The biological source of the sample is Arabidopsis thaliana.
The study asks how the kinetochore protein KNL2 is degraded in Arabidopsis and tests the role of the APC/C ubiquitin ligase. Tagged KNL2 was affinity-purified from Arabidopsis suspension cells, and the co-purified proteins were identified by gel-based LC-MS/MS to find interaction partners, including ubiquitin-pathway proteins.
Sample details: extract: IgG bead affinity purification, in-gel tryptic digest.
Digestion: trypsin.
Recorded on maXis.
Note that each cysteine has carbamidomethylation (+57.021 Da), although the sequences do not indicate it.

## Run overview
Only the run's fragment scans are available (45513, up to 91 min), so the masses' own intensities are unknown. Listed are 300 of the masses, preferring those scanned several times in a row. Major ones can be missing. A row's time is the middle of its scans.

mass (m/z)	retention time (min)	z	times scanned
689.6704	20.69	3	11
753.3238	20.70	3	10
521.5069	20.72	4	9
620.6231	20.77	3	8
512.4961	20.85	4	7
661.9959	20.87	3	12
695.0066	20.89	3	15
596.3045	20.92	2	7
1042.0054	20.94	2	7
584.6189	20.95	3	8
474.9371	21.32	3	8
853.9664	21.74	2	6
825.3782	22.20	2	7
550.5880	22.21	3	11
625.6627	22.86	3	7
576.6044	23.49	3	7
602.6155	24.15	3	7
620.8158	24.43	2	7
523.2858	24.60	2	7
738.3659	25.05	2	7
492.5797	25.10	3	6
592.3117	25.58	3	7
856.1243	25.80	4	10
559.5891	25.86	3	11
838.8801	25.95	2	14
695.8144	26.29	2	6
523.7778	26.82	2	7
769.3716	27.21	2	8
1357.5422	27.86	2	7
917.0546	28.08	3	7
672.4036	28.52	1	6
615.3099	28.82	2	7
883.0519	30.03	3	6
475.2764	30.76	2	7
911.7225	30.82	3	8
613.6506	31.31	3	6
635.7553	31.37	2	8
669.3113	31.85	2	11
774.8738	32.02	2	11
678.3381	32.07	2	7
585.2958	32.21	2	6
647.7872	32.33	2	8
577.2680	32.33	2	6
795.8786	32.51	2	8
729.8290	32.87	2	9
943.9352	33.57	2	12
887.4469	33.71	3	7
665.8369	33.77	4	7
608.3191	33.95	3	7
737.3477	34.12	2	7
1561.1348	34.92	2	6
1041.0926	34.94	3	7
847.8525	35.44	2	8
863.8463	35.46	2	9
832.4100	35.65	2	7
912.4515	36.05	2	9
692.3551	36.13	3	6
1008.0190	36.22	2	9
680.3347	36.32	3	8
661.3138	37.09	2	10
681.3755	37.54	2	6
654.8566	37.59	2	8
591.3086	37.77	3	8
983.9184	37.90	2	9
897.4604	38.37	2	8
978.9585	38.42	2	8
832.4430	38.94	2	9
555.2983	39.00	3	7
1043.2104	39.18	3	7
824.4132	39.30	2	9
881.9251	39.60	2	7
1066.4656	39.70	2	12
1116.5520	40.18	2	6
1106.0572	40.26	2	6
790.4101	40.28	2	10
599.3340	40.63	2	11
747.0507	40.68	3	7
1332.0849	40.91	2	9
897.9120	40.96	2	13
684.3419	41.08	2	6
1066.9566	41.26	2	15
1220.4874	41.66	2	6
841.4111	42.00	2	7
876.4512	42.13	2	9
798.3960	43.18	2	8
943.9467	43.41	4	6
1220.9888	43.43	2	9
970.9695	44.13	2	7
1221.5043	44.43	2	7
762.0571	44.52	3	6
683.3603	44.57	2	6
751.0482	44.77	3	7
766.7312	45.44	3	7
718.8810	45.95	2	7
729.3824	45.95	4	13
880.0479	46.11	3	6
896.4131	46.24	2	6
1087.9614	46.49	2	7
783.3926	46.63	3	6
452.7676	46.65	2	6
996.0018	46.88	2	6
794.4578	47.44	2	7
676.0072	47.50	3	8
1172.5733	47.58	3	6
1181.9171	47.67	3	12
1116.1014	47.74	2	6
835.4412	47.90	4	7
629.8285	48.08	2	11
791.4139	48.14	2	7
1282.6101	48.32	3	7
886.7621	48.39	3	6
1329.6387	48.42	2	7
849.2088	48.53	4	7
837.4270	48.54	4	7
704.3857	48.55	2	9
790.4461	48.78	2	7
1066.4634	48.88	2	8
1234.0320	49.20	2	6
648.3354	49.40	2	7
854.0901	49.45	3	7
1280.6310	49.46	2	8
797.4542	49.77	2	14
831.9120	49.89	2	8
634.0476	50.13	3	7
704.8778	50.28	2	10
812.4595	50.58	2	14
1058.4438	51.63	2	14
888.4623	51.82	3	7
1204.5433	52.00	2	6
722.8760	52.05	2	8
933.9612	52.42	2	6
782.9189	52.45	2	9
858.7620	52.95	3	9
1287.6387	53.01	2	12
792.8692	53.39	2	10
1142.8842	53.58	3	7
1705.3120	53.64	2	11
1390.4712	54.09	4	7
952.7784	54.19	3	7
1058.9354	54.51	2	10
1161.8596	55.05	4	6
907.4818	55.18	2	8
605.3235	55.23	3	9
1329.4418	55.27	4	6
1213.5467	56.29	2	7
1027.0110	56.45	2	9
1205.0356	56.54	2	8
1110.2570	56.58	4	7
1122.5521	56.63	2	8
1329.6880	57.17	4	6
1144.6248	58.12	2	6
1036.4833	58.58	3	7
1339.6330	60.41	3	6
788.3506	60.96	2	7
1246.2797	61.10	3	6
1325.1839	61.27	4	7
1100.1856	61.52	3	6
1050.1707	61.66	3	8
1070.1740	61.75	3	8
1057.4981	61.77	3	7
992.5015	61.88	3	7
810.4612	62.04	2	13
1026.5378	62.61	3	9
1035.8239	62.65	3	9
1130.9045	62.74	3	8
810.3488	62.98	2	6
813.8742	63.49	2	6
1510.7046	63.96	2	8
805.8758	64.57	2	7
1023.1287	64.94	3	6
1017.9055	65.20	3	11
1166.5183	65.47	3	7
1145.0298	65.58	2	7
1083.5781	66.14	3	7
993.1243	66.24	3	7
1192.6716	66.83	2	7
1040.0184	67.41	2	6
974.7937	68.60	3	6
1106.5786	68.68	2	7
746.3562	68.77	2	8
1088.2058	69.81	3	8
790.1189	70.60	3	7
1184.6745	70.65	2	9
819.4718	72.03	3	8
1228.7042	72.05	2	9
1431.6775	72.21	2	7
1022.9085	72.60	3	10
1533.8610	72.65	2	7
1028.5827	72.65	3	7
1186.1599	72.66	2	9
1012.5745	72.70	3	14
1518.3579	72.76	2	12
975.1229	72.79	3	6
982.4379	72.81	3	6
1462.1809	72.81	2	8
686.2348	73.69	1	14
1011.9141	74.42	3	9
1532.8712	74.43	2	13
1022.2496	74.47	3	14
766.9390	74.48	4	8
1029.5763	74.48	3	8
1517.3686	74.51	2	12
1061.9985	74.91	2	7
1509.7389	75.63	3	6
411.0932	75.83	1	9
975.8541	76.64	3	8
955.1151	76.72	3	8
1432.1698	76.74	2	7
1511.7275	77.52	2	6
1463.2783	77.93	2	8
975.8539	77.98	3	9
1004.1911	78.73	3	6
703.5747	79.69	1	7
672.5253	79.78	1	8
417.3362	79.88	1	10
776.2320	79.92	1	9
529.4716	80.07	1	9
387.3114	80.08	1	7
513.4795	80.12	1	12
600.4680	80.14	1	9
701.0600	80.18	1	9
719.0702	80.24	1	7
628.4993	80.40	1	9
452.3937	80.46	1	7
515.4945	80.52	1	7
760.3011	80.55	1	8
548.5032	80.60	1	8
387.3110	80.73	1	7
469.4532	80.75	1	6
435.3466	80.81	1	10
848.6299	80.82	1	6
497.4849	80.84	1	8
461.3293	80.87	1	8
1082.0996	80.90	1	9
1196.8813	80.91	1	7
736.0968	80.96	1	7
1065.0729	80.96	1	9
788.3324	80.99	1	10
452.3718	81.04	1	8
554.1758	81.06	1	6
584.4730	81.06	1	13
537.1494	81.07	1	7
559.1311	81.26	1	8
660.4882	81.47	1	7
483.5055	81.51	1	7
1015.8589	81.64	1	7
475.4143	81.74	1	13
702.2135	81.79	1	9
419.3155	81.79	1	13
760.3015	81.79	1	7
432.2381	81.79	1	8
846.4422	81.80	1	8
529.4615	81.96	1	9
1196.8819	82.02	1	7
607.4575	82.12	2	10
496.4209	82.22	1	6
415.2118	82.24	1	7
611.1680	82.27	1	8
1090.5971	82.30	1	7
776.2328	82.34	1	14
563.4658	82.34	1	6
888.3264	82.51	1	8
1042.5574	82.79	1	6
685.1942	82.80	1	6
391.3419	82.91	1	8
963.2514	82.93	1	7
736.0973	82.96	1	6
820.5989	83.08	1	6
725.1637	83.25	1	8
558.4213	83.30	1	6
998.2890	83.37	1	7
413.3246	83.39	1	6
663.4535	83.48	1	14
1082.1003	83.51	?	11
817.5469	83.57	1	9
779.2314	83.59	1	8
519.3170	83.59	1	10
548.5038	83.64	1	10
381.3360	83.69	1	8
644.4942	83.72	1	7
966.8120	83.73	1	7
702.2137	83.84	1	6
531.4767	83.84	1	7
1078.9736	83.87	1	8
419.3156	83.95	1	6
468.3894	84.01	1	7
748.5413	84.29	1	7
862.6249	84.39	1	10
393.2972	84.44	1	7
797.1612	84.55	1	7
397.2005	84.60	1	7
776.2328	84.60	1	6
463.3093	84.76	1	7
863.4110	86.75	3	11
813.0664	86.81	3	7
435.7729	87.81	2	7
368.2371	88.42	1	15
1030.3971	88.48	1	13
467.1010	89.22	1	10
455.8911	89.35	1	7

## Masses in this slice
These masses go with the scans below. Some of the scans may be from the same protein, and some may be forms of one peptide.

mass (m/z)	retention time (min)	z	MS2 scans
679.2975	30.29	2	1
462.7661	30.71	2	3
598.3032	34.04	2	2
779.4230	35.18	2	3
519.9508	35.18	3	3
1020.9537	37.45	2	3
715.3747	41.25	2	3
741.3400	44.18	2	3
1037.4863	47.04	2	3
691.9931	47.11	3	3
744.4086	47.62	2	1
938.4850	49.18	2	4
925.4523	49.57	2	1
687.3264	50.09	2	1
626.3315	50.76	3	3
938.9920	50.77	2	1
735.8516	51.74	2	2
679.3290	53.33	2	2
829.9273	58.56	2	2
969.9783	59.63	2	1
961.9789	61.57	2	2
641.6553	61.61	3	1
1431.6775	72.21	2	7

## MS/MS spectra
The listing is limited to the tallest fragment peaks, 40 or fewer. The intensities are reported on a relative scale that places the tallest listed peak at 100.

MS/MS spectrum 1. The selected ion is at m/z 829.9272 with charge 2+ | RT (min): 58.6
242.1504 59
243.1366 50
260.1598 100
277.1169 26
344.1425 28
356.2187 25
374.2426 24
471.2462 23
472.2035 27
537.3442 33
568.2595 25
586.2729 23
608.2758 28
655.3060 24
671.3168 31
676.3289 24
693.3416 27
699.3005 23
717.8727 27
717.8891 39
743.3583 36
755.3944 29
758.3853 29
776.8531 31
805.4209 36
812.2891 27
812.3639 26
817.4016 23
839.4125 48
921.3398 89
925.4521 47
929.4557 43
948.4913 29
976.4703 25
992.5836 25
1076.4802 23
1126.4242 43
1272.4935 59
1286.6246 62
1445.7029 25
Best candidate: LLTANDDLSLDDLQI
Match probability: 0.60
Alternative assignments: n/a
Source protein: SNARE-interacting protein KEULE (KEU, Q9C5X3), if the peptide is right
Assignments:
242.1504 59 y2-H2O+
243.1366 50 y2-NH3+
260.1598 100 y2+
277.1169 26 ?
344.1425 28 internal DDL
356.2187 25 y3-NH3+
374.2426 24 ?
471.2462 23 y4-NH3+
472.2035 27 internal DDLQ
537.3442 33 ?
568.2595 25 ?
586.2729 23 y5-NH3+
608.2758 28 ?
655.3060 24 ?
671.3168 31 ?
676.3289 24 ?
693.3416 27 ?
699.3005 23 ?
717.8727 27 ?
717.8891 39 ?
743.3583 36 b7+
755.3944 29 ?
758.3853 29 ?
776.8531 31 ?
805.4209 36 ?
812.2891 27 ?
812.3639 26 ?
817.4016 23 ?
839.4125 48 b8-NH3+
921.3398 89 ?
925.4521 47 b9-H2O+
929.4557 43 ?
948.4913 29 ?
976.4703 25 ?
992.5836 25 ?
1076.4802 23 ?
1126.4242 43 ?
1272.4935 59 ?
1286.6246 62 b12+
1445.7029 25 ?

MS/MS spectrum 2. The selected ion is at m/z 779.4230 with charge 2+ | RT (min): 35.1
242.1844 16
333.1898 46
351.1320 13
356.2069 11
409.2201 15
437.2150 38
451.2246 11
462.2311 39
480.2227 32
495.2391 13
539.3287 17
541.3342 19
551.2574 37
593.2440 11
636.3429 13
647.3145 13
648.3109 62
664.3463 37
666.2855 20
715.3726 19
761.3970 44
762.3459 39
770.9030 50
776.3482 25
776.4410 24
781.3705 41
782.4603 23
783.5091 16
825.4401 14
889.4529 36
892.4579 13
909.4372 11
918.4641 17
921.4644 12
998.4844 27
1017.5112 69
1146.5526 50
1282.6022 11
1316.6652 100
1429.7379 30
Best candidate: KLGIEQQLWEASR
Match probability: 0.99
Alternative assignments: n/a
Source protein: Coiled-coil domain-containing protein SCD2 (SCD2, Q8RWD5)
Assignments:
242.1844 16 b2+
333.1898 46 y3+
351.1320 13 ?
356.2069 11 ?
409.2201 15 ?
437.2150 38 ?
451.2246 11 ?
462.2311 39 y4+
480.2227 32 ?
495.2391 13 ?
539.3287 17 ?
541.3342 19 b5+
551.2574 37 ?
593.2440 11 ?
636.3429 13 ?
647.3145 13 ?
648.3109 62 y5+
664.3463 37 ?
666.2855 20 ?
715.3726 19 y12++
761.3970 44 y6+
762.3459 39 ?
770.9030 50 prec-NH3++
776.3482 25 ?
776.4410 24 ?
781.3705 41 ?
782.4603 23 ?
783.5091 16 ?
825.4401 14 ?
889.4529 36 y7+
892.4579 13 ?
909.4372 11 ?
918.4641 17 ?
921.4644 12 ?
998.4844 27 ?
1017.5112 69 y8+
1146.5526 50 y9+
1282.6022 11 ?
1316.6652 100 y11+
1429.7379 30 y12+

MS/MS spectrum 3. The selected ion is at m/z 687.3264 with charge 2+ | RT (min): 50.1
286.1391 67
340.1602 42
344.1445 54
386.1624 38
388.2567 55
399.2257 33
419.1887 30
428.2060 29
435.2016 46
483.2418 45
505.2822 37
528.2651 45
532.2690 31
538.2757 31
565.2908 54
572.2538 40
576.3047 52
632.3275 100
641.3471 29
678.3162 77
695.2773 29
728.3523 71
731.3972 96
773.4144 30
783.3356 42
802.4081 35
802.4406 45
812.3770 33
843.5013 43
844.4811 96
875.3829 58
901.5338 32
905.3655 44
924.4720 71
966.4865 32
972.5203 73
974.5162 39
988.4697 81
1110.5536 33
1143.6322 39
Best candidate: QAWLM(ox)YFWGR
Match probability: 0.90
Alternative assignments: n/a
Source protein: Coiled-coil domain-containing protein SCD2 (SCD2, Q8RWD5)
Assignments:
286.1391 67 ?
340.1602 42 ?
344.1445 54 ?
386.1624 38 ?
388.2567 55 ?
399.2257 33 ?
419.1887 30 ?
428.2060 29 ?
435.2016 46 ?
483.2418 45 ?
505.2822 37 ?
528.2651 45 ?
532.2690 31 ?
538.2757 31 ?
565.2908 54 y4+
572.2538 40 ?
576.3047 52 ?
632.3275 100 ?
641.3471 29 ?
678.3162 77 prec-H2O++
695.2773 29 ?
728.3523 71 y5+
731.3972 96 ?
773.4144 30 ?
783.3356 42 ?
802.4081 35 ?
802.4406 45 ?
812.3770 33 ?
843.5013 43 ?
844.4811 96 ?
875.3829 58 y6+
901.5338 32 ?
905.3655 44 ?
924.4720 71 y7-CH4SO+
966.4865 32 ?
972.5203 73 ?
974.5162 39 ?
988.4697 81 y7+
1110.5536 33 y8-CH4SO+
1143.6322 39 ?

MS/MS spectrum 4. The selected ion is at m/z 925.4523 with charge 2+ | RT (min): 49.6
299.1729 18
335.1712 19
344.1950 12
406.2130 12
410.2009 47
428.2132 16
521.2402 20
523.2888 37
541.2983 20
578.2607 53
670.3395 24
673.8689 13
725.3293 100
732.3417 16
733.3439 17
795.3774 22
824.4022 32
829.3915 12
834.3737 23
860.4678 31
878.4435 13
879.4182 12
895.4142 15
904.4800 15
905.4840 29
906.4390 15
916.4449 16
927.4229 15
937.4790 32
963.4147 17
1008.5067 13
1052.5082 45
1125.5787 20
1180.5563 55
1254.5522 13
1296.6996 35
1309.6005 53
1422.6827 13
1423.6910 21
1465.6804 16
Best candidate: ELGQLEQDLVFGDAGMK
Match probability: 0.99
Alternative assignments: n/a
Source protein: SNARE-interacting protein KEULE (KEU, Q9C5X3)
Assignments:
299.1729 18 internal LGQ
335.1712 19 y3+
344.1950 12 ?
406.2130 12 y4+
410.2009 47 b4-H2O+
428.2132 16 b4+
521.2402 20 y5+
523.2888 37 b5-H2O+
541.2983 20 b5+
578.2607 53 y6+
670.3395 24 b6+
673.8689 13 ?
725.3293 100 y7+
732.3417 16 ?
733.3439 17 ?
795.3774 22 y15-H2O++
824.4022 32 y8+
829.3915 12 ?
834.3737 23 ?
860.4678 31 ?
878.4435 13 ?
879.4182 12 ?
895.4142 15 b8-H2O+
904.4800 15 ?
905.4840 29 ?
906.4390 15 ?
916.4449 16 prec-H2O++
927.4229 15 ?
937.4790 32 y9+
963.4147 17 ?
1008.5067 13 b9-H2O+
1052.5082 45 y10+
1125.5787 20 b10+
1180.5563 55 y11+
1254.5522 13 ?
1296.6996 35 ?
1309.6005 53 y12+
1422.6827 13 y13+
1423.6910 21 y13+ isotope
1465.6804 16 ?

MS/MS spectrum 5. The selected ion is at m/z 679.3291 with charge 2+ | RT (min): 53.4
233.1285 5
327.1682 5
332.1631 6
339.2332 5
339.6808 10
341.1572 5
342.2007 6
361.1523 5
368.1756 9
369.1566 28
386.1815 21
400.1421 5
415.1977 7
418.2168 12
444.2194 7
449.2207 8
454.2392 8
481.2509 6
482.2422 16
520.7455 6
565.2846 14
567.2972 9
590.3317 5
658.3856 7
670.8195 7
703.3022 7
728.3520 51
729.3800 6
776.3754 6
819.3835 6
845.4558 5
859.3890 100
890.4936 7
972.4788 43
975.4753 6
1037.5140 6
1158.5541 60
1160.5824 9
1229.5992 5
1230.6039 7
Compared with scan 3, the neutral mass is about 15.99 Da lighter. The peaks in common include scan 3's y4+ and y5+. Moved by the same mass: scan 3's y6+ to 859.3890, y7+ to 972.4788.
Best candidate: QAWLMYFWGR
Match probability: 0.99
Alternative assignments: n/a
Source protein: Coiled-coil domain-containing protein SCD2 (SCD2, Q8RWD5)
Assignments:
233.1285 5 ?
327.1682 5 ?
332.1631 6 ?
339.2332 5 ?
339.6808 10 ?
341.1572 5 ?
342.2007 6 ?
361.1523 5 ?
368.1756 9 b3-H2O+
369.1566 28 b3-NH3+
386.1815 21 b3+
400.1421 5 ?
415.1977 7 ?
418.2168 12 y3+
444.2194 7 ?
449.2207 8 ?
454.2392 8 ?
481.2509 6 b4-H2O+
482.2422 16 b4-NH3+
520.7455 6 ?
565.2846 14 y4+
567.2972 9 ?
590.3317 5 ?
658.3856 7 ?
670.8195 7 prec-NH3++
703.3022 7 ?
728.3520 51 y5+
729.3800 6 ?
776.3754 6 ?
819.3835 6 ?
845.4558 5 ?
859.3890 100 y6+
890.4936 7 ?
972.4788 43 y7+
975.4753 6 ?
1037.5140 6 ?
1158.5541 60 y8+
1160.5824 9 ?
1229.5992 5 y9+
1230.6039 7 y9+ isotope

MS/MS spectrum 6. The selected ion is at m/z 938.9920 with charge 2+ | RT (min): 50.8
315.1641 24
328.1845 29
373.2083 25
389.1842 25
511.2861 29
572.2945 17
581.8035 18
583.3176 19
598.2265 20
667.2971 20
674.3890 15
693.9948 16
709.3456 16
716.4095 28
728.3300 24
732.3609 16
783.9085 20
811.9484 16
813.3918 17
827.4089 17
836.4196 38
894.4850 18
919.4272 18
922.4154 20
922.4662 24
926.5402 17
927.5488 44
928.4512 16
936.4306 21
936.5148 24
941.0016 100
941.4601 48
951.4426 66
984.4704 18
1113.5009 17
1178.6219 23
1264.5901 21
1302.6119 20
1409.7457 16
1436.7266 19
Best candidate: DVLLEEHDPIWLELR
Match probability: 0.90
Alternative assignments: n/a
Source protein: SNARE-interacting protein KEULE (KEU, Q9C5X3)
Assignments:
315.1641 24 ?
328.1845 29 b3+
373.2083 25 ?
389.1842 25 ?
511.2861 29 ?
572.2945 17 b10-H2O++
581.8035 18 ?
583.3176 19 ?
598.2265 20 ?
667.2971 20 ?
674.3890 15 ?
693.9948 16 ?
709.3456 16 ?
716.4095 28 y5+
728.3300 24 ?
732.3609 16 ?
783.9085 20 ?
811.9484 16 ?
813.3918 17 ?
827.4089 17 ?
836.4196 38 b7+
894.4850 18 ?
919.4272 18 ?
922.4154 20 ?
922.4662 24 ?
926.5402 17 y7+
927.5488 44 ?
928.4512 16 ?
936.4306 21 ?
936.5148 24 ?
941.0016 100 ?
941.4601 48 ?
951.4426 66 b8+
984.4704 18 ?
1113.5009 17 ?
1178.6219 23 y9+
1264.5901 21 ?
1302.6119 20 ?
1409.7457 16 ?
1436.7266 19 y11+

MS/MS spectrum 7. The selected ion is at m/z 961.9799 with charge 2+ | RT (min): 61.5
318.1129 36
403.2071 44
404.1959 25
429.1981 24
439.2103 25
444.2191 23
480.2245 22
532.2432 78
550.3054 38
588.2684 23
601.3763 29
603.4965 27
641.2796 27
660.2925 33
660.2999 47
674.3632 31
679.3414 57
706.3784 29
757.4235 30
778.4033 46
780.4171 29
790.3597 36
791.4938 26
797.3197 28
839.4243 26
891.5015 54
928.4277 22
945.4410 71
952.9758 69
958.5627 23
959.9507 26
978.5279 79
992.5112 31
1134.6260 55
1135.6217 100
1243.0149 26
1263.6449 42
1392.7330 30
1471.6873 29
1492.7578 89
Best candidate: MADITQEGVSLVEDIFR
Match probability: 0.99
Alternative assignments: n/a
Source protein: SNARE-interacting protein KEULE (KEU, Q9C5X3)
Assignments:
318.1129 36 b3+
403.2071 44 ?
404.1959 25 ?
429.1981 24 ?
439.2103 25 ?
444.2191 23 ?
480.2245 22 ?
532.2432 78 b5+
550.3054 38 y4+
588.2684 23 ?
601.3763 29 ?
603.4965 27 ?
641.2796 27 ?
660.2925 33 ?
660.2999 47 b6+
674.3632 31 ?
679.3414 57 y5+
706.3784 29 ?
757.4235 30 ?
778.4033 46 y6+
780.4171 29 ?
790.3597 36 ?
791.4938 26 ?
797.3197 28 ?
839.4243 26 ?
891.5015 54 y7+
928.4277 22 ?
945.4410 71 b9+
952.9758 69 prec-H2O++
958.5627 23 ?
959.9507 26 ?
978.5279 79 y8+
992.5112 31 ?
1134.6260 55 y10+
1135.6217 100 ?
1243.0149 26 ?
1263.6449 42 y11+
1392.7330 30 ?
1471.6873 29 b14-NH3+
1492.7578 89 y13+

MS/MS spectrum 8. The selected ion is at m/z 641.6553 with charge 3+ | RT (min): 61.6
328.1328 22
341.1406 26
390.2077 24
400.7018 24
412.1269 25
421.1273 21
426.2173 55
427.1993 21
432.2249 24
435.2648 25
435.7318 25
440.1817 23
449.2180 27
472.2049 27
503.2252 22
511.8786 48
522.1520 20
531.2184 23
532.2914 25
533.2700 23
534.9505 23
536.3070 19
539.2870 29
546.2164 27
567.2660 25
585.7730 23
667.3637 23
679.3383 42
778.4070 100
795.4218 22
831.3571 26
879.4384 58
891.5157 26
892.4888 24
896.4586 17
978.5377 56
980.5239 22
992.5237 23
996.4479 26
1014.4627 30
Best candidate: MADITQEGVSLVEDIFR
Match probability: 0.90
Alternative assignments: n/a
Source protein: SNARE-interacting protein KEULE (KEU, Q9C5X3)
Assignments:
328.1328 22 ?
341.1406 26 ?
390.2077 24 ?
400.7018 24 ?
412.1269 25 ?
421.1273 21 ?
426.2173 55 ?
427.1993 21 ?
432.2249 24 ?
435.2648 25 y3+
435.7318 25 ?
440.1817 23 ?
449.2180 27 ?
472.2049 27 ?
503.2252 22 ?
511.8786 48 ?
522.1520 20 ?
531.2184 23 ?
532.2914 25 y4-H2O+
533.2700 23 y4-NH3+
534.9505 23 ?
536.3070 19 ?
539.2870 29 ?
546.2164 27 ?
567.2660 25 ?
585.7730 23 ?
667.3637 23 ?
679.3383 42 y5+
778.4070 100 y6+
795.4218 22 ?
831.3571 26 ?
879.4384 58 ?
891.5157 26 ?
892.4888 24 ?
896.4586 17 y16++
978.5377 56 ?
980.5239 22 ?
992.5237 23 ?
996.4479 26 ?
1014.4627 30 b10-H2O+

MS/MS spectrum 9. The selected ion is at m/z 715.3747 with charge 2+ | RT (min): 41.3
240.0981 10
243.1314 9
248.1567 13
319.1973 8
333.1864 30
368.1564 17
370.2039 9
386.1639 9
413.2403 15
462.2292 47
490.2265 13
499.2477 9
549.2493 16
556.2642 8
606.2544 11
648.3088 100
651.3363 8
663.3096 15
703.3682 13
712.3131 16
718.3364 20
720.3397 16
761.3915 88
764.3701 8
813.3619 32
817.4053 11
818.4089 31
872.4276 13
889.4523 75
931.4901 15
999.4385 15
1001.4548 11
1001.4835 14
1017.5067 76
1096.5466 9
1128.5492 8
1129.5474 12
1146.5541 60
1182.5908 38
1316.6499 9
Compared with scan 2, this peptide measures about 128.10 Da lighter. The peaks in common include that scan's y3+, y4+, y5+, y6+, y7+, y8+, y9+ and y11+. Moved by the same mass: scan 2's b5+ to 413.2403 (b4+ here).
Best candidate: LGIEQQLWEASR
Match probability: 0.99
Alternative assignments: n/a
Source protein: Coiled-coil domain-containing protein SCD2 (SCD2, Q8RWD5)
Assignments:
240.0981 10 ?
243.1314 9 internal IE
248.1567 13 ?
319.1973 8 ?
333.1864 30 y3+
368.1564 17 internal EQQ-H2O
370.2039 9 ?
386.1639 9 internal EQQ
413.2403 15 b4+
462.2292 47 y4+
490.2265 13 ?
499.2477 9 internal IEQQ
549.2493 16 ?
556.2642 8 ?
606.2544 11 ?
648.3088 100 y5+
651.3363 8 b6-H2O+
663.3096 15 ?
703.3682 13 ?
712.3131 16 ?
718.3364 20 ?
720.3397 16 ?
761.3915 88 y6+
764.3701 8 ?
813.3619 32 ?
817.4053 11 ?
818.4089 31 ?
872.4276 13 y7-NH3+
889.4523 75 y7+
931.4901 15 ?
999.4385 15 ?
1001.4548 11 ?
1001.4835 14 ?
1017.5067 76 y8+
1096.5466 9 ?
1128.5492 8 y9-H2O+
1129.5474 12 ?
1146.5541 60 y9+
1182.5908 38 ?
1316.6499 9 y11+

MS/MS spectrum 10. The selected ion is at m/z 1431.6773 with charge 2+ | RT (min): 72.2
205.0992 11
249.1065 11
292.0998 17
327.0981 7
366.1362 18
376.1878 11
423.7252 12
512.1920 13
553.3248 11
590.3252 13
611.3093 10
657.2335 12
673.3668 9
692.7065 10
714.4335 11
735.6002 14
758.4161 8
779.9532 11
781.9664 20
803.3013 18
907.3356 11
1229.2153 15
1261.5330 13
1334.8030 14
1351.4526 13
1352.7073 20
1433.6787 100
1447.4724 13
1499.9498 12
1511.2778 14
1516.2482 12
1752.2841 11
Best candidate: no confident match

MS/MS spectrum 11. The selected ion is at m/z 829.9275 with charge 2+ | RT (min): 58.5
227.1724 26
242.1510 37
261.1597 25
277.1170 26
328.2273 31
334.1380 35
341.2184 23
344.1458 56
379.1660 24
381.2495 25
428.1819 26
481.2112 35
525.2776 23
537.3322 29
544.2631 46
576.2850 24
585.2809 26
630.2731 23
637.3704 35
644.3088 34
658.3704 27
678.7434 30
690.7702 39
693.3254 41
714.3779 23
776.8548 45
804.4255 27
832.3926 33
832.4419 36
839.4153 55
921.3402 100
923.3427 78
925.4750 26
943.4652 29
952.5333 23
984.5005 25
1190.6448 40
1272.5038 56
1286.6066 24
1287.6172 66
Best candidate: LLTANDDLSLDDLQI
Match probability: 0.90
Alternative assignments: n/a
Source protein: SNARE-interacting protein KEULE (KEU, Q9C5X3)
Assignments:
227.1724 26 b2+
242.1510 37 y2-H2O+
261.1597 25 ?
277.1170 26 ?
328.2273 31 b3+
334.1380 35 ?
341.2184 23 ?
344.1458 56 ?
379.1660 24 ?
381.2495 25 b4-H2O+
428.1819 26 ?
481.2112 35 ?
525.2776 23 ?
537.3322 29 ?
544.2631 46 ?
576.2850 24 ?
585.2809 26 y5-H2O+
630.2731 23 ?
637.3704 35 ?
644.3088 34 ?
658.3704 27 ?
678.7434 30 ?
690.7702 39 ?
693.3254 41 ?
714.3779 23 ?
776.8548 45 ?
804.4255 27 ?
832.3926 33 ?
832.4419 36 ?
839.4153 55 b8-NH3+
921.3402 100 ?
923.3427 78 ?
925.4750 26 b9-H2O+
943.4652 29 b9+
952.5333 23 ?
984.5005 25 ?
1190.6448 40 ?
1272.5038 56 ?
1286.6066 24 b12+
1287.6172 66 ?

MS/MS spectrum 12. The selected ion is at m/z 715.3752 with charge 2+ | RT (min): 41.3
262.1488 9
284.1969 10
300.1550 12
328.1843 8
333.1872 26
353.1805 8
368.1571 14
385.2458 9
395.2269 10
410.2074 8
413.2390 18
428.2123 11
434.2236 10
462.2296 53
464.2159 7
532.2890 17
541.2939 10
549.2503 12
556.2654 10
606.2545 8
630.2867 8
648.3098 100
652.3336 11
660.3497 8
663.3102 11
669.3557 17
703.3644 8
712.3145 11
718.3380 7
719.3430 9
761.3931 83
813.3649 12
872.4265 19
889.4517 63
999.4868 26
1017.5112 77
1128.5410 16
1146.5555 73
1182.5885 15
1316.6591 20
Same precursor as scan 9 and at about the same time. Recurring here: that scan's y3+, y4+, y5+, y6+, y7+, y8+, y9+ and y11+.
Best candidate: LGIEQQLWEASR
Match probability: 0.99
Alternative assignments: n/a
Source protein: Coiled-coil domain-containing protein SCD2 (SCD2, Q8RWD5)
Assignments:
262.1488 9 y2+
284.1969 10 b3+
300.1550 12 internal GIE
328.1843 8 ?
333.1872 26 y3+
353.1805 8 ?
368.1571 14 ?
385.2458 9 a4+
395.2269 10 b4-H2O+
410.2074 8 ?
413.2390 18 b4+
428.2123 11 internal GIEQ
434.2236 10 ?
462.2296 53 y4+
464.2159 7 ?
532.2890 17 ?
541.2939 10 b5+
549.2503 12 ?
556.2654 10 ?
606.2545 8 ?
630.2867 8 ?
648.3098 100 y5+
652.3336 11 b6-NH3+
660.3497 8 ?
663.3102 11 ?
669.3557 17 b6+
703.3644 8 ?
712.3145 11 ?
718.3380 7 ?
719.3430 9 ?
761.3931 83 y6+
813.3649 12 ?
872.4265 19 y7-NH3+
889.4517 63 y7+
999.4868 26 ?
1017.5112 77 y8+
1128.5410 16 y9-H2O+
1146.5555 73 y9+
1182.5885 15 ?
1316.6591 20 y11+

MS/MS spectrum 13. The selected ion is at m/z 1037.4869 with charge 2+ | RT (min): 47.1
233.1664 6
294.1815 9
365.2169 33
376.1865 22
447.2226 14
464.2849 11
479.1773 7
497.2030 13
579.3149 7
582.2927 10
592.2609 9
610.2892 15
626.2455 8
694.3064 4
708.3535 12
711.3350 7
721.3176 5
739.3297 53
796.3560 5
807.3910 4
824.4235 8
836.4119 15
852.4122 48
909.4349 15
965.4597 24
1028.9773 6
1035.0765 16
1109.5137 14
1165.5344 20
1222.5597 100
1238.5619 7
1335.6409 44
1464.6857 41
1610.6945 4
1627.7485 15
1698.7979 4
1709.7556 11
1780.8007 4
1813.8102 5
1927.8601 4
Best candidate: FIDAYELGEAEQEDVAFK
Match probability: 0.99
Alternative assignments: n/a
Source protein: Coiled-coil domain-containing protein SCD2 (SCD2, Q8RWD5)
Assignments:
233.1664 6 a2+
294.1815 9 y2+
365.2169 33 y3+
376.1865 22 b3+
447.2226 14 b4+
464.2849 11 y4+
479.1773 7 internal DAYE
497.2030 13 ?
579.3149 7 y5+
582.2927 10 a5+
592.2609 9 ?
610.2892 15 b5+
626.2455 8 ?
694.3064 4 ?
708.3535 12 y6+
711.3350 7 a6+
721.3176 5 b6-H2O+
739.3297 53 b6+
796.3560 5 ?
807.3910 4 ?
824.4235 8 a7+
836.4119 15 y7+
852.4122 48 b7+
909.4349 15 b8+
965.4597 24 y8+
1028.9773 6 prec-NH3++
1035.0765 16 ?
1109.5137 14 b10+
1165.5344 20 y10+
1222.5597 100 y11+
1238.5619 7 b11+
1335.6409 44 y12+
1464.6857 41 y13+
1610.6945 4 b14+
1627.7485 15 y14+
1698.7979 4 y15+
1709.7556 11 b15+
1780.8007 4 b16+
1813.8102 5 y16+
1927.8601 4 b17+

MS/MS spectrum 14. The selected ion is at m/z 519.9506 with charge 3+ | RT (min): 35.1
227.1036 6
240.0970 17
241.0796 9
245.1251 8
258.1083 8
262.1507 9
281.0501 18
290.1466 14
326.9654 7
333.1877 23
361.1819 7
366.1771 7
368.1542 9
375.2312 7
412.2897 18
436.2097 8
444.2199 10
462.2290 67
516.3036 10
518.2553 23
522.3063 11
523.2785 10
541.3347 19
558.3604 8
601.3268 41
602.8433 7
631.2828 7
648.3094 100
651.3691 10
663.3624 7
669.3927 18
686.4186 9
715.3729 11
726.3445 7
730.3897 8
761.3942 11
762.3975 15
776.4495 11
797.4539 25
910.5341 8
Same neutral mass as scan 2, at another charge and at about the same time. Shared peaks include that scan's b5+, y3+, y4+, y5+, y6+ and y12++.
Best candidate: KLGIEQQLWEASR
Match probability: 0.99
Alternative assignments: n/a
Source protein: Coiled-coil domain-containing protein SCD2 (SCD2, Q8RWD5)
Assignments:
227.1036 6 ?
240.0970 17 internal EQ-H2O
241.0796 9 ?
245.1251 8 y2-NH3+
258.1083 8 internal EQ
262.1507 9 y2+
281.0501 18 ?
290.1466 14 ?
326.9654 7 ?
333.1877 23 y3+
361.1819 7 ?
366.1771 7 ?
368.1542 9 ?
375.2312 7 ?
412.2897 18 b4+
436.2097 8 ?
444.2199 10 y4-H2O+
462.2290 67 y4+
516.3036 10 ?
518.2553 23 ?
522.3063 11 ?
523.2785 10 ?
541.3347 19 b5+
558.3604 8 ?
601.3268 41 ?
602.8433 7 ?
631.2828 7 y5-NH3+
648.3094 100 y5+
651.3691 10 ?
663.3624 7 ?
669.3927 18 b6+
686.4186 9 ?
715.3729 11 y12++
726.3445 7 ?
730.3897 8 ?
761.3942 11 y6+
762.3975 15 ?
776.4495 11 ?
797.4539 25 b7+
910.5341 8 b8+

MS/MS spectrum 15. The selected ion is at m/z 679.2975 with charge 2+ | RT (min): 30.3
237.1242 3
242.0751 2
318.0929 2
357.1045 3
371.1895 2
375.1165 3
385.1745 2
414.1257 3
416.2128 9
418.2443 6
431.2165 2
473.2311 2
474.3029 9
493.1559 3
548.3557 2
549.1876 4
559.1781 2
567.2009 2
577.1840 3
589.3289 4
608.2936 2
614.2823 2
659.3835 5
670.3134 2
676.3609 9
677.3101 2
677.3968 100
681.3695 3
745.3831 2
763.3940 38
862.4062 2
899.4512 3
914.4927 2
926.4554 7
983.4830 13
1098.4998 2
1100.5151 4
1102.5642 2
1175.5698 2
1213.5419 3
Best candidate: GSDDGYSSDSVLR
Match probability: 0.99
Alternative assignments: n/a
Source protein: SNARE-interacting protein KEULE (KEU, Q9C5X3)
Assignments:
237.1242 3 ?
242.0751 2 b3-H2O+
318.0929 2 internal SDD
357.1045 3 b4-H2O+
371.1895 2 ?
375.1165 3 b4+
385.1745 2 ?
414.1257 3 b5-H2O+
416.2128 9 ?
418.2443 6 ?
431.2165 2 ?
473.2311 2 ?
474.3029 9 y4+
493.1559 3 ?
548.3557 2 ?
549.1876 4 ?
559.1781 2 ?
567.2009 2 ?
577.1840 3 b6-H2O+
589.3289 4 y5+
608.2936 2 ?
614.2823 2 ?
659.3835 5 ?
670.3134 2 ?
676.3609 9 y6+
677.3101 2 ?
677.3968 100 ?
681.3695 3 ?
745.3831 2 y7-H2O+
763.3940 38 y7+
862.4062 2 ?
899.4512 3 ?
914.4927 2 ?
926.4554 7 y8+
983.4830 13 y9+
1098.4998 2 y10+
1100.5151 4 ?
1102.5642 2 ?
1175.5698 2 ?
1213.5419 3 y11+

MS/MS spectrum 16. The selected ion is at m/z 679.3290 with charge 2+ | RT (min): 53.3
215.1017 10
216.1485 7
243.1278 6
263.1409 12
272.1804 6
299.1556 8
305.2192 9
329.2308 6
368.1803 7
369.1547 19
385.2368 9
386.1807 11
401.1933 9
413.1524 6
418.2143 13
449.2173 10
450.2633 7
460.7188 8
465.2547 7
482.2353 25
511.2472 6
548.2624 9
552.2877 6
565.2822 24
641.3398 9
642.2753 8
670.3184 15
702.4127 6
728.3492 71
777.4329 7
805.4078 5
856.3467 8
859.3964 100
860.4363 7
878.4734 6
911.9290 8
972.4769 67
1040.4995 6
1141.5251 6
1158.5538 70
The same precursor as scan 5 and at about the same time. Shared peaks include scan 5's b3+, y3+, y4+, y5+, y6+, y7+ and y8+.
Best candidate: QAWLMYFWGR
Match probability: 0.99
Alternative assignments: n/a
Source protein: Coiled-coil domain-containing protein SCD2 (SCD2, Q8RWD5)
Assignments:
215.1017 10 ?
216.1485 7 ?
243.1278 6 ?
263.1409 12 ?
272.1804 6 ?
299.1556 8 ?
305.2192 9 ?
329.2308 6 ?
368.1803 7 ?
369.1547 19 b3-NH3+
385.2368 9 ?
386.1807 11 b3+
401.1933 9 y3-NH3+
413.1524 6 ?
418.2143 13 y3+
449.2173 10 ?
450.2633 7 ?
460.7188 8 ?
465.2547 7 ?
482.2353 25 b4-NH3+
511.2472 6 ?
548.2624 9 y4-NH3+
552.2877 6 ?
565.2822 24 y4+
641.3398 9 ?
642.2753 8 ?
670.3184 15 prec-H2O++
702.4127 6 ?
728.3492 71 y5+
777.4329 7 ?
805.4078 5 ?
856.3467 8 ?
859.3964 100 y6+
860.4363 7 ?
878.4734 6 ?
911.9290 8 ?
972.4769 67 y7+
1040.4995 6 ?
1141.5251 6 y8-NH3+
1158.5538 70 y8+

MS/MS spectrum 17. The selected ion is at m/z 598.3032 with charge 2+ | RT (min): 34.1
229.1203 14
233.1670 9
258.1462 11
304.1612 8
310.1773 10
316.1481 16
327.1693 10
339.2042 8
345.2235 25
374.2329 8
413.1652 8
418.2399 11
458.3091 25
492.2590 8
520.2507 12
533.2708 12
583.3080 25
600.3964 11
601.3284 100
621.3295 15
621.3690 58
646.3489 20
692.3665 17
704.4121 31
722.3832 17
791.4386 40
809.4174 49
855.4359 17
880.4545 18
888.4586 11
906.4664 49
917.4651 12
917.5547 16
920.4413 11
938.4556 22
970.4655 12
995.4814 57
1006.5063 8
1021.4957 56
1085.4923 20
Best candidate: SLDASTMTTLR
Match probability: 0.99
Alternative assignments: n/a
Source protein: SNARE-interacting protein KEULE (KEU, Q9C5X3)
Assignments:
229.1203 14 ?
233.1670 9 ?
258.1462 11 ?
304.1612 8 ?
310.1773 10 ?
316.1481 16 b3+
327.1693 10 ?
339.2042 8 ?
345.2235 25 ?
374.2329 8 ?
413.1652 8 ?
418.2399 11 ?
458.3091 25 ?
492.2590 8 ?
520.2507 12 ?
533.2708 12 ?
583.3080 25 ?
600.3964 11 ?
601.3284 100 ?
621.3295 15 y5+
621.3690 58 ?
646.3489 20 ?
692.3665 17 ?
704.4121 31 ?
722.3832 17 y6+
791.4386 40 ?
809.4174 49 y7+
855.4359 17 ?
880.4545 18 y8+
888.4586 11 ?
906.4664 49 ?
917.4651 12 ?
917.5547 16 ?
920.4413 11 ?
938.4556 22 ?
970.4655 12 ?
995.4814 57 y9+
1006.5063 8 ?
1021.4957 56 b10+
1085.4923 20 ?

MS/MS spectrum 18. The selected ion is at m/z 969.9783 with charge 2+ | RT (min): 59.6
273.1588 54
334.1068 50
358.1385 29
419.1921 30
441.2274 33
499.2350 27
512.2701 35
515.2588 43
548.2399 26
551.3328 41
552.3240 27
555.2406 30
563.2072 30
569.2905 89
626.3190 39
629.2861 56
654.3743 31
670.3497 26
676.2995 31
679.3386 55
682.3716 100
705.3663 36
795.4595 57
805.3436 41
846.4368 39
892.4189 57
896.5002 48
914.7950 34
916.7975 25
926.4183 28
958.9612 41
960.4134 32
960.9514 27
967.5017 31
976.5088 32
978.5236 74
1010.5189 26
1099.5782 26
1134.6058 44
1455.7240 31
Against scan 7, this peptide measures about 16.00 Da heavier. Shared peaks include scan 7's y5+, y8+ and y10+. Shifted by that mass: that scan's b3+ to 334.1068, b5+ to 548.2399, b6+ to 676.2995.
Best candidate: M(ox)ADITQEGVSLVEDIFR
Match probability: 0.90
Alternative assignments: n/a
Source protein: SNARE-interacting protein KEULE (KEU, Q9C5X3)
Assignments:
273.1588 54 ?
334.1068 50 b3+
358.1385 29 ?
419.1921 30 ?
441.2274 33 ?
499.2350 27 ?
512.2701 35 ?
515.2588 43 ?
548.2399 26 b5+
551.3328 41 ?
552.3240 27 ?
555.2406 30 ?
563.2072 30 ?
569.2905 89 ?
626.3190 39 ?
629.2861 56 ?
654.3743 31 ?
670.3497 26 ?
676.2995 31 b6+
679.3386 55 y5+
682.3716 100 ?
705.3663 36 ?
795.4595 57 ?
805.3436 41 b7+
846.4368 39 ?
892.4189 57 ?
896.5002 48 ?
914.7950 34 ?
916.7975 25 ?
926.4183 28 ?
958.9612 41 ?
960.4134 32 ?
960.9514 27 ?
967.5017 31 ?
976.5088 32 ?
978.5236 74 y8+
1010.5189 26 ?
1099.5782 26 ?
1134.6058 44 y10+
1455.7240 31 ?

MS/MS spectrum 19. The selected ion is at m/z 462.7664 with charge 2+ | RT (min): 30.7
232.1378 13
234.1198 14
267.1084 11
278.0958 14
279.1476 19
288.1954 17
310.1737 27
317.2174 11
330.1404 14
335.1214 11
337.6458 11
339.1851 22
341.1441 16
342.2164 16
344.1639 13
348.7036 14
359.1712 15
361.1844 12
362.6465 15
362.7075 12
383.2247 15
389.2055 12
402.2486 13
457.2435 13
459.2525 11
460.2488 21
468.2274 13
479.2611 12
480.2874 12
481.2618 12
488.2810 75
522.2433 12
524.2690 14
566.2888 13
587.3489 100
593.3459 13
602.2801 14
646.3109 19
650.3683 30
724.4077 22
Best candidate: SLHVEIAR
Match probability: 0.98
Alternative assignments: n/a
Source protein: SNARE-interacting protein KEULE (KEU, Q9C5X3) (or a close relative)
Assignments:
232.1378 13 ?
234.1198 14 ?
267.1084 11 ?
278.0958 14 ?
279.1476 19 ?
288.1954 17 ?
310.1737 27 ?
317.2174 11 ?
330.1404 14 ?
335.1214 11 ?
337.6458 11 ?
339.1851 22 ?
341.1441 16 ?
342.2164 16 y3-NH3+
344.1639 13 ?
348.7036 14 ?
359.1712 15 ?
361.1844 12 ?
362.6465 15 ?
362.7075 12 y6++
383.2247 15 ?
389.2055 12 ?
402.2486 13 ?
457.2435 13 ?
459.2525 11 ?
460.2488 21 ?
468.2274 13 ?
479.2611 12 internal LHVE
480.2874 12 ?
481.2618 12 ?
488.2810 75 y4+
522.2433 12 ?
524.2690 14 ?
566.2888 13 b5+
587.3489 100 y5+
593.3459 13 ?
602.2801 14 ?
646.3109 19 ?
650.3683 30 ?
724.4077 22 y6+

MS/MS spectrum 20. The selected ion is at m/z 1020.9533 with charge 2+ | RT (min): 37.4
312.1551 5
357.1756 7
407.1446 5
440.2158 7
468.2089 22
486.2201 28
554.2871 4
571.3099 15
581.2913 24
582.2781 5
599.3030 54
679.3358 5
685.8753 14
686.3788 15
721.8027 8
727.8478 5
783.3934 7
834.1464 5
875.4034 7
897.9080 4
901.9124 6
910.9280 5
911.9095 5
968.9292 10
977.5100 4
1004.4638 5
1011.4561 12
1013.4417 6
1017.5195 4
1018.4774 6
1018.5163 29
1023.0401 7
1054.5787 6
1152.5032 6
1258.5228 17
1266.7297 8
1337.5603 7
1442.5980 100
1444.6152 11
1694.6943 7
Best candidate: EIDQLPSPTSSNHDLDADS
Match probability: 0.90
Alternative assignments: n/a
Source protein: Coiled-coil domain-containing protein SCD2 (SCD2, Q8RWD5)
Assignments:
312.1551 5 ?
357.1756 7 internal IDQ
407.1446 5 y4+
440.2158 7 ?
468.2089 22 b4-H2O+
486.2201 28 b4+
554.2871 4 ?
571.3099 15 a5+
581.2913 24 b5-H2O+
582.2781 5 b5-NH3+
599.3030 54 b5+
679.3358 5 b6-NH3+
685.8753 14 ?
686.3788 15 ?
721.8027 8 y14++
727.8478 5 ?
783.3934 7 b7+
834.1464 5 ?
875.4034 7 b16++
897.9080 4 ?
901.9124 6 b17-H2O++
910.9280 5 b17++
911.9095 5 ?
968.9292 10 ?
977.5100 4 ?
1004.4638 5 ?
1011.4561 12 ?
1013.4417 6 ?
1017.5195 4 ?
1018.4774 6 ?
1018.5163 29 ?
1023.0401 7 ?
1054.5787 6 ?
1152.5032 6 ?
1258.5228 17 y12+
1266.7297 8 ?
1337.5603 7 ?
1442.5980 100 y14+
1444.6152 11 ?
1694.6943 7 ?

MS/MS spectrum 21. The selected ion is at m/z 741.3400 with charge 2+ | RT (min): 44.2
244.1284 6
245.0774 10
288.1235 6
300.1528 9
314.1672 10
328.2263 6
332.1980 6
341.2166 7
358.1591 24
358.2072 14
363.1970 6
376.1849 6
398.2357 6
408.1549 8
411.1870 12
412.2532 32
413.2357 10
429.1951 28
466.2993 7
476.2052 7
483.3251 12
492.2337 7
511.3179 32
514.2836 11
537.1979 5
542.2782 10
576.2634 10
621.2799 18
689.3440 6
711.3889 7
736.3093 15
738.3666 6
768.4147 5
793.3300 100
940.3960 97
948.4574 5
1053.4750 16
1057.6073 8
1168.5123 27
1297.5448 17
Best candidate: ALEDLFGDEETSR
Match probability: 0.99
Alternative assignments: n/a
Source protein: SNARE-interacting protein KEULE (KEU, Q9C5X3)
Assignments:
244.1284 6 ?
245.0774 10 internal ED
288.1235 6 ?
300.1528 9 ?
314.1672 10 b3+
328.2263 6 ?
332.1980 6 ?
341.2166 7 ?
358.1591 24 internal LED
358.2072 14 ?
363.1970 6 y3+
376.1849 6 internal DLF
398.2357 6 ?
408.1549 8 ?
411.1870 12 b4-H2O+
412.2532 32 ?
413.2357 10 ?
429.1951 28 b4+
466.2993 7 ?
476.2052 7 ?
483.3251 12 ?
492.2337 7 y4+
511.3179 32 ?
514.2836 11 a5+
537.1979 5 ?
542.2782 10 b5+
576.2634 10 ?
621.2799 18 y5+
689.3440 6 b6+
711.3889 7 ?
736.3093 15 y6+
738.3666 6 ?
768.4147 5 ?
793.3300 100 y7+
940.3960 97 y8+
948.4574 5 ?
1053.4750 16 y9+
1057.6073 8 ?
1168.5123 27 y10+
1297.5448 17 y11+

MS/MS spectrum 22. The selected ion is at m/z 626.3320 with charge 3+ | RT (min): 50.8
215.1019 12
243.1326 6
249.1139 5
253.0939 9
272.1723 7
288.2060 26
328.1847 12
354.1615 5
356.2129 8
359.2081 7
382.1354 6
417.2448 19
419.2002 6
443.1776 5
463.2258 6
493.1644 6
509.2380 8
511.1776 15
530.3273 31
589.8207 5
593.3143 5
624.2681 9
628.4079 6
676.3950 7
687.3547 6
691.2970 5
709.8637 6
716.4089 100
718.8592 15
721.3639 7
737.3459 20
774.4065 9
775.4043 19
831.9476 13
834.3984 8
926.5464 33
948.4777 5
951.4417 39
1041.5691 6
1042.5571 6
The same neutral mass as scan 6, in a different charge state and at about the same time. Recurring here: that scan's b3+, b8+, y5+ and y7+.
Best candidate: DVLLEEHDPIWLELR
Match probability: 0.99
Alternative assignments: n/a
Source protein: SNARE-interacting protein KEULE (KEU, Q9C5X3)
Assignments:
215.1019 12 b2+
243.1326 6 internal LE
249.1139 5 ?
253.0939 9 internal HD
272.1723 7 ?
288.2060 26 y2+
328.1847 12 b3+
354.1615 5 ?
356.2129 8 ?
359.2081 7 ?
382.1354 6 internal EHD
417.2448 19 y3+
419.2002 6 ?
443.1776 5 ?
463.2258 6 ?
493.1644 6 ?
509.2380 8 internal LEEH
511.1776 15 internal EEHD
530.3273 31 y4+
589.8207 5 y9++
593.3143 5 ?
624.2681 9 ?
628.4079 6 ?
676.3950 7 ?
687.3547 6 ?
691.2970 5 ?
709.8637 6 y11-H2O++
716.4089 100 y5+
718.8592 15 y11++
721.3639 7 ?
737.3459 20 ?
774.4065 9 ?
775.4043 19 y12++
831.9476 13 y13++
834.3984 8 ?
926.5464 33 y7+
948.4777 5 ?
951.4417 39 b8+
1041.5691 6 y8+
1042.5571 6 ?

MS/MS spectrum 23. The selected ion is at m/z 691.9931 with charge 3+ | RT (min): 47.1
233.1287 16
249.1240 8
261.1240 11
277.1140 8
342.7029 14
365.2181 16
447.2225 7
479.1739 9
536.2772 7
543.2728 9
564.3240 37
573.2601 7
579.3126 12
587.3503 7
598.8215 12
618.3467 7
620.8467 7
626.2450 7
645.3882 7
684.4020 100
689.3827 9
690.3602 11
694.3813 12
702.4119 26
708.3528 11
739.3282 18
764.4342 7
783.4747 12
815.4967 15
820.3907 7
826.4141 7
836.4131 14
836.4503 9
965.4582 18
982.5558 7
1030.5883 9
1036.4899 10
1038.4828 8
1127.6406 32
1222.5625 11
Same neutral mass as scan 13, at another charge and at about the same time. Shared peaks include that scan's b4+, b6+, y3+, y5+, y6+, y7+, y8+ and y11+.
Best candidate: FIDAYELGEAEQEDVAFK
Match probability: 0.99
Alternative assignments: n/a
Source protein: Coiled-coil domain-containing protein SCD2 (SCD2, Q8RWD5)
Assignments:
233.1287 16 ?
249.1240 8 ?
261.1240 11 ?
277.1140 8 ?
342.7029 14 ?
365.2181 16 y3+
447.2225 7 b4+
479.1739 9 internal DAYE
536.2772 7 ?
543.2728 9 ?
564.3240 37 ?
573.2601 7 ?
579.3126 12 y5+
587.3503 7 ?
598.8215 12 ?
618.3467 7 ?
620.8467 7 ?
626.2450 7 ?
645.3882 7 ?
684.4020 100 ?
689.3827 9 ?
690.3602 11 ?
694.3813 12 ?
702.4119 26 ?
708.3528 11 y6+
739.3282 18 b6+
764.4342 7 ?
783.4747 12 ?
815.4967 15 ?
820.3907 7 ?
826.4141 7 ?
836.4131 14 y7+
836.4503 9 ?
965.4582 18 y8+
982.5558 7 ?
1030.5883 9 ?
1036.4899 10 y9+
1038.4828 8 b9+
1127.6406 32 ?
1222.5625 11 y11+

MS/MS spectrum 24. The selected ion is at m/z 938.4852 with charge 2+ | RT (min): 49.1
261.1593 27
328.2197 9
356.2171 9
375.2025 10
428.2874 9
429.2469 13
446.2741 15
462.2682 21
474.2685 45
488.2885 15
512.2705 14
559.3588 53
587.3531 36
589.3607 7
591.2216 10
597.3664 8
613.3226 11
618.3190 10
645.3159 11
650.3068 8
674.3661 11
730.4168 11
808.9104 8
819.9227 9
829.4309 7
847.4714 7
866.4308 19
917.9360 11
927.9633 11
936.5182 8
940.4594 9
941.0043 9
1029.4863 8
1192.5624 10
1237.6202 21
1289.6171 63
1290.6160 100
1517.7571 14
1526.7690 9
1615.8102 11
Best candidate: IFVGGLPYYFTESQVR
Match probability: 0.90
Alternative assignments: n/a
Source protein: Splicing factor U2af large subunit A (U2AF65A, O23212)
Assignments:
261.1593 27 b2+
328.2197 9 ?
356.2171 9 ?
375.2025 10 ?
428.2874 9 ?
429.2469 13 ?
446.2741 15 a5+
462.2682 21 ?
474.2685 45 b5+
488.2885 15 ?
512.2705 14 ?
559.3588 53 a6+
587.3531 36 b6+
589.3607 7 ?
591.2216 10 ?
597.3664 8 ?
613.3226 11 ?
618.3190 10 y5+
645.3159 11 y10++
650.3068 8 ?
674.3661 11 ?
730.4168 11 ?
808.9104 8 ?
819.9227 9 ?
829.4309 7 ?
847.4714 7 b8+
866.4308 19 y7+
917.9360 11 ?
927.9633 11 ?
936.5182 8 ?
940.4594 9 ?
941.0043 9 ?
1029.4863 8 y8+
1192.5624 10 y9+
1237.6202 21 ?
1289.6171 63 y10+
1290.6160 100 ?
1517.7571 14 ?
1526.7690 9 ?
1615.8102 11 y14+

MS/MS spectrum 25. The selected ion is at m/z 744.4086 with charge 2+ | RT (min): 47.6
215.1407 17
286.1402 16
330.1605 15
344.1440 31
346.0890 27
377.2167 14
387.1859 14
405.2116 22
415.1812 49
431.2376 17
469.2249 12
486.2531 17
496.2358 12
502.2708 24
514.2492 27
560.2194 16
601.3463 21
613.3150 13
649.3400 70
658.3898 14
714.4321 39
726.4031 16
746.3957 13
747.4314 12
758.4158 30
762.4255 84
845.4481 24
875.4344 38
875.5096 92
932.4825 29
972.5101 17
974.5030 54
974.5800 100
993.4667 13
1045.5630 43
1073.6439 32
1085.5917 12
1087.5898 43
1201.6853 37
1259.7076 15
Best candidate: VEDAVVLIFAQQR
Match probability: 0.90
Alternative assignments: n/a
Source protein: Coiled-coil domain-containing protein SCD2 (SCD2, Q8RWD5)
Assignments:
215.1407 17 ?
286.1402 16 internal DAV
330.1605 15 ?
344.1440 31 b3+
346.0890 27 ?
377.2167 14 ?
387.1859 14 a4+
405.2116 22 ?
415.1812 49 b4+
431.2376 17 y3+
469.2249 12 ?
486.2531 17 a5+
496.2358 12 b5-H2O+
502.2708 24 y4+
514.2492 27 b5+
560.2194 16 ?
601.3463 21 ?
613.3150 13 b6+
649.3400 70 y5+
658.3898 14 ?
714.4321 39 ?
726.4031 16 b7+
746.3957 13 ?
747.4314 12 ?
758.4158 30 ?
762.4255 84 y6+
845.4481 24 ?
875.4344 38 ?
875.5096 92 y7+
932.4825 29 ?
972.5101 17 ?
974.5030 54 ?
974.5800 100 y8+
993.4667 13 ?
1045.5630 43 ?
1073.6439 32 y9+
1085.5917 12 ?
1087.5898 43 ?
1201.6853 37 ?
1259.7076 15 y11+

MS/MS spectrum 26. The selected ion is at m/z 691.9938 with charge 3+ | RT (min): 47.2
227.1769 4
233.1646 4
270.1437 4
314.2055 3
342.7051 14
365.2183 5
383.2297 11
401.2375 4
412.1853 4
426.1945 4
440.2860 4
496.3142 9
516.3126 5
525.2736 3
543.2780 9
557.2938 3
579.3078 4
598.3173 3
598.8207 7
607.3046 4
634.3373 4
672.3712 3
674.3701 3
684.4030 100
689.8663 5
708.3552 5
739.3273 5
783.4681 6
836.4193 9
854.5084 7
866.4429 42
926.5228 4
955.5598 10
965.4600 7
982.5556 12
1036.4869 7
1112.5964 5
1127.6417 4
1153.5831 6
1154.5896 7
Same neutral mass as scan 13, at another charge and at about the same time. Recurring here: scan 13's b6+, y3+, y5+, y6+, y7+ and y8+.
Best candidate: FIDAYELGEAEQEDVAFK
Match probability: 0.90
Alternative assignments: n/a
Source protein: Coiled-coil domain-containing protein SCD2 (SCD2, Q8RWD5)
Assignments:
227.1769 4 ?
233.1646 4 a2+
270.1437 4 ?
314.2055 3 ?
342.7051 14 ?
365.2183 5 y3+
383.2297 11 ?
401.2375 4 ?
412.1853 4 ?
426.1945 4 ?
440.2860 4 ?
496.3142 9 ?
516.3126 5 ?
525.2736 3 ?
543.2780 9 ?
557.2938 3 ?
579.3078 4 y5+
598.3173 3 ?
598.8207 7 ?
607.3046 4 ?
634.3373 4 ?
672.3712 3 ?
674.3701 3 ?
684.4030 100 ?
689.8663 5 ?
708.3552 5 y6+
739.3273 5 b6+
783.4681 6 ?
836.4193 9 y7+
854.5084 7 ?
866.4429 42 ?
926.5228 4 ?
955.5598 10 ?
965.4600 7 y8+
982.5556 12 ?
1036.4869 7 y9+
1112.5964 5 ?
1127.6417 4 ?
1153.5831 6 ?
1154.5896 7 ?

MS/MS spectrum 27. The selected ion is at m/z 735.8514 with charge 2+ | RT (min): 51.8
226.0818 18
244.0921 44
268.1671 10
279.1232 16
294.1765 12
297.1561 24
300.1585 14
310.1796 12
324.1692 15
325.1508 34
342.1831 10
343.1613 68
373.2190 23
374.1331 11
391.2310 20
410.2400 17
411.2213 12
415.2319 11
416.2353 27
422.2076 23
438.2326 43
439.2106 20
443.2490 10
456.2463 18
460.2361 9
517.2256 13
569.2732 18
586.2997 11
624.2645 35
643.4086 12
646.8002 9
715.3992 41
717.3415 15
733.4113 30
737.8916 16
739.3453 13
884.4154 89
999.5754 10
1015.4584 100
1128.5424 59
Best candidate: ENVIMFLSDMSGK
Match probability: 0.99
Alternative assignments: n/a
Source protein: SNARE-interacting protein KEULE (KEU, Q9C5X3)
Assignments:
226.0818 18 b2-H2O+
244.0921 44 b2+
268.1671 10 ?
279.1232 16 ?
294.1765 12 ?
297.1561 24 ?
300.1585 14 ?
310.1796 12 ?
324.1692 15 ?
325.1508 34 b3-H2O+
342.1831 10 ?
343.1613 68 b3+
373.2190 23 ?
374.1331 11 ?
391.2310 20 ?
410.2400 17 ?
411.2213 12 ?
415.2319 11 ?
416.2353 27 ?
422.2076 23 y4+
438.2326 43 b4-H2O+
439.2106 20 ?
443.2490 10 ?
456.2463 18 b4+
460.2361 9 ?
517.2256 13 ?
569.2732 18 b5-H2O+
586.2997 11 ?
624.2645 35 y6+
643.4086 12 ?
646.8002 9 ?
715.3992 41 ?
717.3415 15 ?
733.4113 30 ?
737.8916 16 ?
739.3453 13 ?
884.4154 89 y8+
999.5754 10 ?
1015.4584 100 y9+
1128.5424 59 y10+

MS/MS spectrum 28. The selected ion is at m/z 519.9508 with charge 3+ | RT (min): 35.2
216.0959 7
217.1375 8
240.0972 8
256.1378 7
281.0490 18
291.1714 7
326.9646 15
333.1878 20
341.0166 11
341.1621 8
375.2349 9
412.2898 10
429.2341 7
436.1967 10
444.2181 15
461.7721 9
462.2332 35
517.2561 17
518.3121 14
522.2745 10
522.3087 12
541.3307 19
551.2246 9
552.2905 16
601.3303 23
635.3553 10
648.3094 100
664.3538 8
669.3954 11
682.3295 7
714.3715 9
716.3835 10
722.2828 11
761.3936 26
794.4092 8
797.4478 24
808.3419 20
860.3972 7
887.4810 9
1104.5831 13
Same precursor as scan 14 and at about the same time. Shared peaks include scan 14's b4+, b5+, b6+, b7+, y3+, y4+, y5+ and y6+.
Best candidate: KLGIEQQLWEASR
Match probability: 0.99
Alternative assignments: n/a
Source protein: Coiled-coil domain-containing protein SCD2 (SCD2, Q8RWD5)
Assignments:
216.0959 7 ?
217.1375 8 ?
240.0972 8 ?
256.1378 7 ?
281.0490 18 ?
291.1714 7 ?
326.9646 15 ?
333.1878 20 y3+
341.0166 11 ?
341.1621 8 ?
375.2349 9 ?
412.2898 10 b4+
429.2341 7 ?
436.1967 10 ?
444.2181 15 y4-H2O+
461.7721 9 ?
462.2332 35 y4+
517.2561 17 ?
518.3121 14 ?
522.2745 10 ?
522.3087 12 ?
541.3307 19 b5+
551.2246 9 ?
552.2905 16 ?
601.3303 23 ?
635.3553 10 ?
648.3094 100 y5+
664.3538 8 ?
669.3954 11 b6+
682.3295 7 ?
714.3715 9 ?
716.3835 10 ?
722.2828 11 ?
761.3936 26 y6+
794.4092 8 ?
797.4478 24 b7+
808.3419 20 ?
860.3972 7 ?
887.4810 9 ?
1104.5831 13 ?

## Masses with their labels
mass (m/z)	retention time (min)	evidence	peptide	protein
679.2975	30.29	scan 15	GSDDGYSSDSVLR	KEU
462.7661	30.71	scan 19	SLHVEIAR	KEU (or a close relative)
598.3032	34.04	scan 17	SLDASTMTTLR	KEU
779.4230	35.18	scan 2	KLGIEQQLWEASR	SCD2
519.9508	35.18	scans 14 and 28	KLGIEQQLWEASR	SCD2
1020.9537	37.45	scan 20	EIDQLPSPTSSNHDLDADS	SCD2
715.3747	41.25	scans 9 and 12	LGIEQQLWEASR	SCD2
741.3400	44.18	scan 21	ALEDLFGDEETSR	KEU
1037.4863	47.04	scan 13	FIDAYELGEAEQEDVAFK	SCD2
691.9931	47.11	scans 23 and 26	FIDAYELGEAEQEDVAFK	SCD2
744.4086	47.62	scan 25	VEDAVVLIFAQQR	SCD2
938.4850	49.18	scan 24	IFVGGLPYYFTESQVR	U2AF65A
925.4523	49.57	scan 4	ELGQLEQDLVFGDAGMK	KEU
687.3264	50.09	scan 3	QAWLM(ox)YFWGR	SCD2
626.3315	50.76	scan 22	DVLLEEHDPIWLELR	KEU
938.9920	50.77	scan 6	DVLLEEHDPIWLELR	KEU
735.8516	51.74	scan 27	ENVIMFLSDMSGK	KEU
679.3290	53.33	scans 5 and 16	QAWLMYFWGR	SCD2
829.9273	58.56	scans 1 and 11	LLTANDDLSLDDLQI	KEU
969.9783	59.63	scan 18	M(ox)ADITQEGVSLVEDIFR	KEU
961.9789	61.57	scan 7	MADITQEGVSLVEDIFR	KEU
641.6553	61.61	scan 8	MADITQEGVSLVEDIFR	KEU
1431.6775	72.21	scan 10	unknown	-

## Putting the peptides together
- Scans 2, 3, 5, 9, 12, 13, 14, 16, 20, 23, 25, 26 and 28: 6 peptides of Coiled-coil domain-containing protein SCD2 (SCD2, Q8RWD5). These scans cover residues 441-453, 473-500, 545-557 and 559-577 of its 577 residues.
- Scans 4, 6, 7, 8, 11, 15, 17, 18, 19, 21, 22 and 27: 9 peptides of SNARE-interacting protein KEULE (KEU, Q9C5X3). These scans cover residues 62-78, 97-109, 167-179, 212-222, 305-319, 378-385, 398-414, 581-593 and 652-666 of its 666 residues. 1 of the peptides could also come from a close relative. Scan 1 may belong here too.